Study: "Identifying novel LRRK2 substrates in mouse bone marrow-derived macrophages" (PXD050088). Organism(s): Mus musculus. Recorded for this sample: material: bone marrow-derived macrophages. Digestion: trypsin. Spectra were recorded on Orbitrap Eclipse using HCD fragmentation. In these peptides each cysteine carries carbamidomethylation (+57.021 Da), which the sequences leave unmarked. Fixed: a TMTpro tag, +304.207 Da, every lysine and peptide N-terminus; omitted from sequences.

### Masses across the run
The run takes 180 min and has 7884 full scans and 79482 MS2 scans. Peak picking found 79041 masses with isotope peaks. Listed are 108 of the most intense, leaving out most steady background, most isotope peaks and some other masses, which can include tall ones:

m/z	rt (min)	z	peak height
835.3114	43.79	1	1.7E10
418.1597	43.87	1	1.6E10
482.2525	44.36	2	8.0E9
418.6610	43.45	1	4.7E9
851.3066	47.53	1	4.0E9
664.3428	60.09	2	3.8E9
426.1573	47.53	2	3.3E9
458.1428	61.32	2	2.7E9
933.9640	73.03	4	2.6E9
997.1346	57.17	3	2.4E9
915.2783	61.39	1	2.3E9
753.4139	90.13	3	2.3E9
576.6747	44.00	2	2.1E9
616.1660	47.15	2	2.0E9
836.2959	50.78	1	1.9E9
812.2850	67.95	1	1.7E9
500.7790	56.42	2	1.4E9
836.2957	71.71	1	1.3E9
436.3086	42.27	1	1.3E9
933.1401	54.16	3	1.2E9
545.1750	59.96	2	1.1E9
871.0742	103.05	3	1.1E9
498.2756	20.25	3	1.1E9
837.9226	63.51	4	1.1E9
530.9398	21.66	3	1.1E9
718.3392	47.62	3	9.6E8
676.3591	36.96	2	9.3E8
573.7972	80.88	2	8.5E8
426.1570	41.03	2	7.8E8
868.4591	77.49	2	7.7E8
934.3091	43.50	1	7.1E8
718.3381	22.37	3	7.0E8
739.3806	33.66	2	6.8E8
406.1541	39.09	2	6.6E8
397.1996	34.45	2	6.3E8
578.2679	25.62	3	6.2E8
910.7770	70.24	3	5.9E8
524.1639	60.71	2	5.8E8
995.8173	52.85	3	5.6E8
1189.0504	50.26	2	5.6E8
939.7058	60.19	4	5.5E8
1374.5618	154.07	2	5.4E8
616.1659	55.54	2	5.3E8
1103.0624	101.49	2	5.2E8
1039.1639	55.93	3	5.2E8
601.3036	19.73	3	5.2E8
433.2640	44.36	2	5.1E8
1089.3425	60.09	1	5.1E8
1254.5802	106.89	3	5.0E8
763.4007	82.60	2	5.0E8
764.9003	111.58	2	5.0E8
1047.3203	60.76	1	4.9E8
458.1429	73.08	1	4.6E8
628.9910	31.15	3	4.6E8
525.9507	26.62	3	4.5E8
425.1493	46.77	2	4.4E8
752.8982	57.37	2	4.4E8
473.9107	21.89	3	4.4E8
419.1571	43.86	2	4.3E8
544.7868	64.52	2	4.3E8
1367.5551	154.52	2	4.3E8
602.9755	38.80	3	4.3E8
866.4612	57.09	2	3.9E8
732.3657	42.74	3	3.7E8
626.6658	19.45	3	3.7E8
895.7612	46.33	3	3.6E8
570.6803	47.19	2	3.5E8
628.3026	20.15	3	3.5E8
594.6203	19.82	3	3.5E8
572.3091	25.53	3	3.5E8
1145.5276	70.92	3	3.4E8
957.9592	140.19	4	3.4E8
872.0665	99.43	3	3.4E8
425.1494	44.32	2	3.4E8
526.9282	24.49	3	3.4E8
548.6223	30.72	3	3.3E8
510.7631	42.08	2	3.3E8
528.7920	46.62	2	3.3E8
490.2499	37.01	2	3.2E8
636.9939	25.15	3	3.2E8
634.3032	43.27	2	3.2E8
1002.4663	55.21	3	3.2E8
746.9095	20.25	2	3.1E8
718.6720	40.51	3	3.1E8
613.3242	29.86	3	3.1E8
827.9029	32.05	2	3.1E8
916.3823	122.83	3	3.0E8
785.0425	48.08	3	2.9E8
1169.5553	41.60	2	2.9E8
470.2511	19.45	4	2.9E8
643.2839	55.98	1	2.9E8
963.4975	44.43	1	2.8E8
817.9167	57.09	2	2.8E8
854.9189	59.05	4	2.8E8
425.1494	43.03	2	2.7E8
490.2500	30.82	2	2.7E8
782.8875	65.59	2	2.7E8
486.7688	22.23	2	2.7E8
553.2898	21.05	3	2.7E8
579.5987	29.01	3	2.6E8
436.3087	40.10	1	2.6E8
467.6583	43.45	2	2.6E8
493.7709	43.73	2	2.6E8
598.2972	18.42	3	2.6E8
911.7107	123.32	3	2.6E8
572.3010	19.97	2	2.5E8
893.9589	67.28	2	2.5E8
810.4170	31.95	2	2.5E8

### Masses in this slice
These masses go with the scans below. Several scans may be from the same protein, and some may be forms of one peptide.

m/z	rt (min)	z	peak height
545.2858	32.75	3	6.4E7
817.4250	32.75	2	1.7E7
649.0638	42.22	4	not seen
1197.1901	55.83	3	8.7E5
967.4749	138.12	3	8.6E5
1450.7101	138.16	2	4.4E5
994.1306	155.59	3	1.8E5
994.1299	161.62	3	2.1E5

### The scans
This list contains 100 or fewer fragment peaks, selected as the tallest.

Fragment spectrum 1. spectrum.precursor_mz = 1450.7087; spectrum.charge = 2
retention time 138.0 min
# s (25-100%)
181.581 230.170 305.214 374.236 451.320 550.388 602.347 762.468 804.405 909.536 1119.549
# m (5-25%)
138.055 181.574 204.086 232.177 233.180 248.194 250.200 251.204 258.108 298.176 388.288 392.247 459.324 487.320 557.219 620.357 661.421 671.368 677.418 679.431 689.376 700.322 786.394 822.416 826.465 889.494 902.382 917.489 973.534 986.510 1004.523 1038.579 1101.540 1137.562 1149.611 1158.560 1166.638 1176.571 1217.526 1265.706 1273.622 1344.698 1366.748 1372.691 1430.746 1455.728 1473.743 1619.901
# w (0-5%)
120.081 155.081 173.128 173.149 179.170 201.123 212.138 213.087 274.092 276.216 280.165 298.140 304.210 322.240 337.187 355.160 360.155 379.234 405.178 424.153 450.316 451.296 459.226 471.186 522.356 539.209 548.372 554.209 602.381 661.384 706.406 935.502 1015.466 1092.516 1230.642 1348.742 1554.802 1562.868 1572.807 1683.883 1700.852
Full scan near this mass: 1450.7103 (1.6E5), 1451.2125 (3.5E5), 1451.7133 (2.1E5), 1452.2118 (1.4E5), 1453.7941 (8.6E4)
Identified fragments:
y1 +K	451.320
y2 +V	550.388
y3 +E	679.431
y4 +M[Oxidation]	826.465
y5 +F	973.534
y7 +QE	1230.642
y9 +TV	1430.746
y12 +GPV	1683.883
y18^2+	1158.560
b3 +S[Phospho]LD	700.322
b5 +SD	902.382
b6 +L	1015.466
b8 +SD	1217.526
y3-H2O	661.421
y4-CH4SO	762.468
y5-CH4SO	909.536
y6-CH4SO	1038.579
y7-CH4SO	1166.638
y8-CH4SO	1265.706
y9-CH4SO	1366.748
y11-CH4SO	1562.868
y12-CH4SO	1619.901
b2-H3PO4	487.320
b3-H3PO4	602.347
b4-H3PO4	689.376
b5-H3PO4	804.405
b6-H3PO4	917.489
b7-H3PO4	1004.523
b8-H3PO4	1119.549
b9-H3PO4	1176.571
b10-H3PO4	1273.622
b11-H3PO4	1372.691
b12-H3PO4	1473.743
b13-H3PO4	1572.807
b14-H3PO4	1700.852
internal GP	155.081
internal LS-CO	173.128
internal LS	201.123
internal QE	258.108
internal PVT-H2O	280.165
internal PVT	298.176
internal QEF	405.178
internal EFM[Oxidation]	424.153
imm(F)	120.081
cleaved tag	305.214
Leading candidate: S[Phospho]LDSDLSDGPVTVQEFM[Oxidation]EVK (confidence 98%)
Protein: GIT ArfGAP 2 (Git2, E9PVA6)

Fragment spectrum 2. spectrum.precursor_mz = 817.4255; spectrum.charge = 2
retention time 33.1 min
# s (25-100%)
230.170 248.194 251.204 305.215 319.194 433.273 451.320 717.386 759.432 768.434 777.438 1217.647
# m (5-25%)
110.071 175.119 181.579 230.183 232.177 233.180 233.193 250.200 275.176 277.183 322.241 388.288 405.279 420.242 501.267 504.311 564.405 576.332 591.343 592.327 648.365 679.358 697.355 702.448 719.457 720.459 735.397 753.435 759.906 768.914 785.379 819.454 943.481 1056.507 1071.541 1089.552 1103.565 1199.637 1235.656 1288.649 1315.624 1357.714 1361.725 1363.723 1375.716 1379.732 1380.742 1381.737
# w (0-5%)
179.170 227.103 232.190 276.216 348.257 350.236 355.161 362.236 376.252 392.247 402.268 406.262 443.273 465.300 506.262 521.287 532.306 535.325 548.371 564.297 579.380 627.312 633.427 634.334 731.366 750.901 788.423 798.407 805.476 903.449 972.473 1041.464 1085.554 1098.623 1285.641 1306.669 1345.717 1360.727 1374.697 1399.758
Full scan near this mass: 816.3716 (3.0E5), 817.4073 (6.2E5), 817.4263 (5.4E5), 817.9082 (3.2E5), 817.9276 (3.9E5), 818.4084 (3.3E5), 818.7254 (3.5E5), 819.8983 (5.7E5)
Identified fragments:
y1 +K	451.320
y2 +L	564.405
b1 +D	420.242
b2 +T	521.287
b3 +A	592.327
b4 +S	679.358
b6 +HS	903.449
y3-H3PO4	633.427
y4-H3PO4	720.459
b5-H2O	798.407
b7-H3PO4	972.473
b8-H3PO4	1085.554
a1	392.247
precursor-H3PO4^2+	768.434
imm(H)	110.071
cleaved tag	305.215
Leading candidate: DTASHSS[Phospho]LK (confidence 85%)
Protein: GIT ArfGAP 2 (Git2, E9PVA6)

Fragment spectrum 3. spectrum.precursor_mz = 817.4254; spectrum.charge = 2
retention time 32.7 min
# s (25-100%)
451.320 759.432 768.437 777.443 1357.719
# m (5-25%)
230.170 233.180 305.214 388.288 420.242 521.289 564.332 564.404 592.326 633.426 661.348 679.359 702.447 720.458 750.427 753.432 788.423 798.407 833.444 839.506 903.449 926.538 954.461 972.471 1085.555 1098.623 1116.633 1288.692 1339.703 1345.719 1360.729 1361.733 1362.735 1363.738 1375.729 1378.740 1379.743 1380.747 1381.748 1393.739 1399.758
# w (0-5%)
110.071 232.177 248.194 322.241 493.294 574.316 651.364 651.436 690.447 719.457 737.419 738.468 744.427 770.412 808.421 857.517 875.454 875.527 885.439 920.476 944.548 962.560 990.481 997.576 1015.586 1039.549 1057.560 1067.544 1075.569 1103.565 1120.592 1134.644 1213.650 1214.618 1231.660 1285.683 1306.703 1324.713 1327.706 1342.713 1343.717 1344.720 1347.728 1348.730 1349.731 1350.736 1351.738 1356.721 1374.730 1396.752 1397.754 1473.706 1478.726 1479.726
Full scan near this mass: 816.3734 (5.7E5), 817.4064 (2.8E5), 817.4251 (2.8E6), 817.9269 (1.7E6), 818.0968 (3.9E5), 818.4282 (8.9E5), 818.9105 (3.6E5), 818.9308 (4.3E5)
Same precursor as scan 2 and at about the same time. Shared peaks include scan 2's b1, b2, b3, b4, b6, y1 and y2.
Identified fragments:
y1 +K	451.320
y2 +L	564.404
y8	1214.618
b1 +D	420.242
b2 +T	521.289
b3 +A	592.326
b4 +S	679.359
b6 +HS	903.449
y3-H3PO4	633.426
y4-H3PO4	720.458
y5-H3PO4	857.517
y6-H3PO4	944.548
y7-H3PO4	1015.586
y8-H3PO4	1116.633
b3-H2O	574.316
b4-H2O	661.348
b5-H2O	798.407
b6-H2O	885.439
b7-H3PO4	972.471
b8-H3PO4	1085.555
a2	493.294
a3	564.332
a4	651.364
a6	875.454
precursor-H3PO4^2+	768.437
precursor-H2O^2+	808.421
imm(H)	110.071
cleaved tag	305.214
Leading candidate: DTASHSS[Phospho]LK (confidence 95%)
Protein: GIT ArfGAP 2 (Git2, E9PVA6)

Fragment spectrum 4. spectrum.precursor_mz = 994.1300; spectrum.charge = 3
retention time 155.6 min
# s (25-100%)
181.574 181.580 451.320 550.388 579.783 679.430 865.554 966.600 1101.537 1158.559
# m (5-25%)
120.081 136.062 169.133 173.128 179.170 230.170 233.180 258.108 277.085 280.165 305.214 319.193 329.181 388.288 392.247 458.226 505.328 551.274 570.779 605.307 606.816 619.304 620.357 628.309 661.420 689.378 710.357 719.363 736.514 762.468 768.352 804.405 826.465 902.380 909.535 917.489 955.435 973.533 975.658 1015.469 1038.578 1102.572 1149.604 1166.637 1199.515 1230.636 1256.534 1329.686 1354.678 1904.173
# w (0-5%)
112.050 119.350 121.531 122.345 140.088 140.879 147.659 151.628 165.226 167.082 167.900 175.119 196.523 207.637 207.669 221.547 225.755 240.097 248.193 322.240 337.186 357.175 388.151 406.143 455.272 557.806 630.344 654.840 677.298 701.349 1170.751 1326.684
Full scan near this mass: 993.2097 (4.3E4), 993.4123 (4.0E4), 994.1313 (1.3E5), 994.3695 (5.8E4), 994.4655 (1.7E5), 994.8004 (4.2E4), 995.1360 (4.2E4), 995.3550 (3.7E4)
Against scan 1, the neutral mass is about 79.97 Da heavier. Recurring here: scan 1's b5, b6, y1, y2, y3, y4, y5 and y7.
Identified fragments:
y1 +K	451.320
y2 +V	550.388
y3 +E	679.430
y4 +M[Oxidation]	826.465
y5 +F	973.533
y6 +E	1102.572
y7 +Q	1230.636
b1 +S	392.247
b2 +L	505.328
b3 +D	620.357
b5 +S[Phospho]D	902.380
b6 +L	1015.469
y3-H2O	661.420
y4-CH4SO	762.468
y5-CH4SO	909.535
y6-CH4SO	1038.578
y7-CH4SO	1166.637
y7-H2O^2+	606.816
b4-H3PO4	689.378
b5-H3PO4	804.405
b6-H3PO4	917.489
b8-H3PO4	1199.515
b9-H3PO4	1256.534
internal TVQ	329.181
internal VQE	357.175
internal TVQE	458.226
imm(F)	120.081
cleaved tag	305.214
Leading candidate: SLDS[Phospho]DLS[Phospho]DGPVTVQEFM[Oxidation]EVK (confidence 99%)
Protein: GIT ArfGAP 2 (Git2, E9PVA6)

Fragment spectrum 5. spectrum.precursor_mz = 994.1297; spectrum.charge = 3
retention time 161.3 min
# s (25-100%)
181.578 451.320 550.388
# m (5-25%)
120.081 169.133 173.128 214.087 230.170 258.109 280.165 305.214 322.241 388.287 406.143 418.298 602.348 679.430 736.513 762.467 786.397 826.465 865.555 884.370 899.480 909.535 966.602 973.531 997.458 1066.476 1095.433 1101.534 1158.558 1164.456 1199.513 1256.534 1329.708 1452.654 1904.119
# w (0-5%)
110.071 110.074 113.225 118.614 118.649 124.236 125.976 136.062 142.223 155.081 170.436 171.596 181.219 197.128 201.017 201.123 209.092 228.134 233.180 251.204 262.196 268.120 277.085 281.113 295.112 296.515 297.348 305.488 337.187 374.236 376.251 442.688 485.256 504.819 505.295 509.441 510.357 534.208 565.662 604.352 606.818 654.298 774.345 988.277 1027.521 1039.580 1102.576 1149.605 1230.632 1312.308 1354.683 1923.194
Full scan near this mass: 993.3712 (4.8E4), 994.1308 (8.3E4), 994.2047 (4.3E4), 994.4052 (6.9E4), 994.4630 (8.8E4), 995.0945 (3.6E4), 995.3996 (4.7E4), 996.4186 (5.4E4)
The same precursor as scan 4, but 6 min later. A modification may sit on another residue here, which would move the fragments between the two sites. Shared peaks include scan 4's y1, y2, y3, y4, y5, y6 and y7.
Identified fragments:
y1 +K	451.320
y2 +V	550.388
y3 +E	679.430
y4 +M[Oxidation]	826.465
y5 +F	973.531
y6 +E	1102.576
y7 +Q	1230.632
y8 +V	1329.708
b6	1095.433
y4-CH4SO	762.467
y5-CH4SO	909.535
y7-H2O^2+	606.818
b3-H3PO4	602.348
b5-H3PO4	884.370
b6-H3PO4	997.458
b7-H2O	1164.456
b8-H3PO4	1199.513
b9-H3PO4	1256.534
b11-H3PO4	1452.654
imm(F)	120.081
cleaved tag	305.214
Leading candidate: S[Phospho]LDS[Phospho]DLSDGPVTVQEFM[Oxidation]EVK (confidence 99%)
Protein: GIT ArfGAP 2 (Git2, E9PVA6)

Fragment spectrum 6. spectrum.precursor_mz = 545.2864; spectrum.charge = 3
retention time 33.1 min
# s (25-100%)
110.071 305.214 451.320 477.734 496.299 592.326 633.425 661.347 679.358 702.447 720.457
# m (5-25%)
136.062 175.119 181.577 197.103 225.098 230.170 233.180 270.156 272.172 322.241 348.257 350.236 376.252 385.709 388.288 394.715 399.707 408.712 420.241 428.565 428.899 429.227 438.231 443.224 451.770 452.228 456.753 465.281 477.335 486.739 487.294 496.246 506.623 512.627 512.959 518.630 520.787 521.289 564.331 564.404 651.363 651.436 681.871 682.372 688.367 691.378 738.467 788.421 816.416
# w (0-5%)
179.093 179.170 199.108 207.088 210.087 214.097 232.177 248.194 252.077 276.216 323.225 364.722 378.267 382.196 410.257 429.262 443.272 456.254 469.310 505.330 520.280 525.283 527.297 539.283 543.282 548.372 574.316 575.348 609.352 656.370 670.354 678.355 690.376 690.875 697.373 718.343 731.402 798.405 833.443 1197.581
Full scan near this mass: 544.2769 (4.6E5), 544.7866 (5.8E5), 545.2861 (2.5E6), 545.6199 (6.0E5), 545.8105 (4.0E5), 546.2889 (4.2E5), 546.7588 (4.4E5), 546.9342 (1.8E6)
The same neutral mass as scan 2, at another charge and at about the same time. The peaks in common include scan 2's b1, b2, b3, b4, y1 and y2.
Identified fragments:
y1 +K	451.320
y2 +L	564.404
y3 +S[Phospho]	731.402
b1 +D	420.241
b2 +T	521.289
b3 +A	592.326
b4 +S	679.358
b5 +H	816.416
b5^2+	408.712
b6^2+ +S	452.228
y3-H3PO4	633.425
y4-H3PO4	720.457
y5-H3PO4^2+	429.262
y8-NH3	1197.581
b3-H2O	574.316
b4-H2O	661.347
b5-H2O	798.405
b5-H2O^2+	399.707
b6-H2O^2+	443.224
b7-H3PO4^2+	486.739
b8-H3PO4^2+	543.282
a3	564.331
a4	651.363
a5	788.421
precursor-H3PO4^3+	512.627
precursor-H2O^3+	539.283
internal SH-CO	197.103
internal SH-H2O	207.088
internal SH	225.098
imm(H)	110.071
cleaved tag	305.214
precursor-H3PO4^3+ isotope	512.959
Leading candidate: DTASHSS[Phospho]LK (confidence 80%) or DTASHS[Phospho]SLK (confidence 20%)
Protein: GIT ArfGAP 2 (Git2, E9PVA6)

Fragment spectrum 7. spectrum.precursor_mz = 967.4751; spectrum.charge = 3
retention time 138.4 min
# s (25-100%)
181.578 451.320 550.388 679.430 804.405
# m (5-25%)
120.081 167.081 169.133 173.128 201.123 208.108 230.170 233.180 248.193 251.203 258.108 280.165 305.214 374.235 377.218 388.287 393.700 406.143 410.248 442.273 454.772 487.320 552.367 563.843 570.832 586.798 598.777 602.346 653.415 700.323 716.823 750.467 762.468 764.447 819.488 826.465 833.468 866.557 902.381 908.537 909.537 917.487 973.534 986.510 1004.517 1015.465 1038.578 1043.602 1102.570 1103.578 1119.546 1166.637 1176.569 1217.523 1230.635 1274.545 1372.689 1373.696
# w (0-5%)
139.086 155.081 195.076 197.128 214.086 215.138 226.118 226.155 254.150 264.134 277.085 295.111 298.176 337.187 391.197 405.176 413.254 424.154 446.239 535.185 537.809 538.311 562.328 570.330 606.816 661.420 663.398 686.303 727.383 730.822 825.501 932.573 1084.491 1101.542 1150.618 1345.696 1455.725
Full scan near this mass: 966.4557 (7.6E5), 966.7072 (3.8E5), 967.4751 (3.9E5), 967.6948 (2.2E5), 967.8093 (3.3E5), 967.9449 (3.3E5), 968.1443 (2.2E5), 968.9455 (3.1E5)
The same neutral mass as scan 1, in a different charge state and at about the same time. Shared peaks include scan 1's b6, b8, y1, y2, y3, y4, y5 and y7.
Identified fragments:
y1 +K	451.320
y2 +V	550.388
y3 +E	679.430
y4 +M[Oxidation]	826.465
y5 +F	973.534
y6 +E	1102.570
y7 +Q	1230.635
b3 +S[Phospho]LD	700.323
b5 +SD	902.381
b6 +L	1015.465
b8 +SD	1217.523
b9 +G	1274.545
y3-H2O	661.420
y4-CH4SO	762.468
y5-CH4SO	909.537
y6-CH4SO	1038.578
y7-CH4SO	1166.637
y7-H2O^2+	606.816
b2-H3PO4	487.320
b3-H3PO4	602.346
b5-H3PO4	804.405
b6-H3PO4	917.487
b7-H3PO4	1004.517
b7-H2O	1084.491
b8-H3PO4	1119.546
b9-H3PO4	1176.569
b11-H3PO4	1372.689
internal GP	155.081
internal PV-CO	169.133
internal LS-CO	173.128
internal PV	197.128
internal LS	201.123
internal GPV	254.150
internal QE	258.108
internal M[Oxidation]E	277.085
internal PVT-H2O	280.165
internal FM[Oxidation]	295.111
internal PVT	298.176
internal QEF	405.176
internal EFM[Oxidation]-H2O	406.143
internal EFM[Oxidation]	424.154
imm(F)	120.081
cleaved tag	305.214
y6 isotope	1103.578
b11-H3PO4 isotope	1373.696
Leading candidate: S[Phospho]LDSDLSDGPVTVQEFM[Oxidation]EVK (confidence 99%)
Protein: GIT ArfGAP 2 (Git2, E9PVA6)

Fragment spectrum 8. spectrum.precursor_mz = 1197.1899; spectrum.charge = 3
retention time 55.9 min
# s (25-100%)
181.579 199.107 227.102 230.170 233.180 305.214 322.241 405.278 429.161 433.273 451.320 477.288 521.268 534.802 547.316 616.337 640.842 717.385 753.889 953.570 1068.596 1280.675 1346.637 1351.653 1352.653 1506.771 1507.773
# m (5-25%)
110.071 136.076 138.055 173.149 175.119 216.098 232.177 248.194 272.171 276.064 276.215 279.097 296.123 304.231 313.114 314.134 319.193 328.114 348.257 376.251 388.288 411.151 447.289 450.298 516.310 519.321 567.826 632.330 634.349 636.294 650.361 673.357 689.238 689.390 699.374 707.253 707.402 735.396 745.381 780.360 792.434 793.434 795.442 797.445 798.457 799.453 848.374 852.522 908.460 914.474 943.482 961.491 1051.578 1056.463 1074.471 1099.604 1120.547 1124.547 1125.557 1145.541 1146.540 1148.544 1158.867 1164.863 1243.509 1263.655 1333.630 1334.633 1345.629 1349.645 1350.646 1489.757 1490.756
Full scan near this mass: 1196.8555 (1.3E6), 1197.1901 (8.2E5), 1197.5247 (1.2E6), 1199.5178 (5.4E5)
Identified fragments:
y1 +K	451.320
y5	852.522
y6 +T	953.570
y6^2+	477.288
y7 +D	1068.596
y7^2+	534.802
y9 +PD	1280.675
y9^2+	640.842
y11 +PE	1506.771
y11^2+	753.889
b1 +Q	433.273
b2 +N	547.316
b3 +S	634.349
b4 +T	735.396
b6 +PE	961.491
b8 +S[Phospho]D	1243.509
y7-NH3	1051.578
y9-NH3	1263.655
y9-NH3^2+	632.330
y11-NH3	1489.757
y11-NH3^2+	745.381
b3-H2O	616.337
b4-H2O	717.385
b6-H2O	943.482
b8-H3PO4	1145.541
a1	405.278
a2	519.321
a4	707.402
internal TP	199.107
internal NT	216.098
internal PE	227.102
internal CD	276.064
internal DY	279.097
internal PDD	328.114
internal PDDT	429.161
imm(Y)	136.076
cleaved tag	305.214
b8-H3PO4 isotope	1146.540
y11-NH3 isotope	1490.756
y11 isotope	1507.773
Leading candidate: QNSTPES[Phospho]DYDNTACDPEPDDTGSTRK selected as M+1 (confidence 75%) or QNST[Phospho]PESDYDNTACDPEPDDTGSTRK selected as M+1 (confidence 10%)
Protein: GIT ArfGAP 2 (Git2, E9PVA6)

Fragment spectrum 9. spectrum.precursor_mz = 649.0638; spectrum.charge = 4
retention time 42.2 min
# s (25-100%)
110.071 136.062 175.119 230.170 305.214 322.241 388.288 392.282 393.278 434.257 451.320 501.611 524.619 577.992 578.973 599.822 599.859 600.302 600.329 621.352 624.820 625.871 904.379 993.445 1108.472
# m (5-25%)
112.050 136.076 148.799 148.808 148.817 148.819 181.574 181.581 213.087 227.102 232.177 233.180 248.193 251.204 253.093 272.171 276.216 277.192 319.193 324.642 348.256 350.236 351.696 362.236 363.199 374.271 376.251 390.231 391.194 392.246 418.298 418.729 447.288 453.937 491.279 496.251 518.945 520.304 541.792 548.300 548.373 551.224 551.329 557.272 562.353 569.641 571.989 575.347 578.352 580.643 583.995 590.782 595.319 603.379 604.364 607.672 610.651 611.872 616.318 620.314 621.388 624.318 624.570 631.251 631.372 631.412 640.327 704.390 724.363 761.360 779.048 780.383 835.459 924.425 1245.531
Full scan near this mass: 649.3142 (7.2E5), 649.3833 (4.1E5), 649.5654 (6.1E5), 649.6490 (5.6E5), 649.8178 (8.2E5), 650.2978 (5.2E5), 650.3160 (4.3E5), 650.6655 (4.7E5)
Identified fragments:
y1 +R	175.119
y3 +SE	391.194
y4 +C	551.224
y5^2+ +P	324.642
y6 +I	761.360
y7 +Y	924.425
b1 +A	376.251
b2 +A	447.288
b3 +Q	575.347
b4 +E	704.390
b6^2+ +NK	625.871
b8^3+ +HD	501.611
b9^3+ +S[Phospho]	557.272
y5-NH3	631.251
y8-H3PO4	993.445
y9-H3PO4	1108.472
y10-H3PO4	1245.531
a1	348.256
precursor-H3PO4^4+	624.570
imm(H)	110.071
imm(Y)	136.076
cleaved tag	305.214
precursor-H3PO4^4+ isotope	624.820
Leading candidate: AAQENKHDS[Phospho]YIPCSER (confidence 99%)
Protein: GIT ArfGAP 2 (Git2, E9PVA6)

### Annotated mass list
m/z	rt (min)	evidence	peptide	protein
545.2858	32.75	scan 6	DTASHSS[Phospho]LK (site uncertain)	Git2
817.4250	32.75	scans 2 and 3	DTASHSS[Phospho]LK	Git2
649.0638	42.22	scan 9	AAQENKHDS[Phospho]YIPCSER	Git2
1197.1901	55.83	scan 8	QNSTPES[Phospho]DYDNTACDPEPDDTGSTRK selected as M+1 (site uncertain)	Git2
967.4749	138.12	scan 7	S[Phospho]LDSDLSDGPVTVQEFM[Oxidation]EVK	Git2
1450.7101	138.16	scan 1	S[Phospho]LDSDLSDGPVTVQEFM[Oxidation]EVK	Git2
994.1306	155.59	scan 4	SLDS[Phospho]DLS[Phospho]DGPVTVQEFM[Oxidation]EVK	Git2
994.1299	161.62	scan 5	S[Phospho]LDS[Phospho]DLSDGPVTVQEFM[Oxidation]EVK	Git2

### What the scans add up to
- Scans 1, 2, 3, 4, 5, 6, 7, 8 and 9: 4 peptides of GIT ArfGAP 2 (Git2, E9PVA6). These scans cover residues 415-434, 494-502, 584-609 and 660-675 of its 759 residues.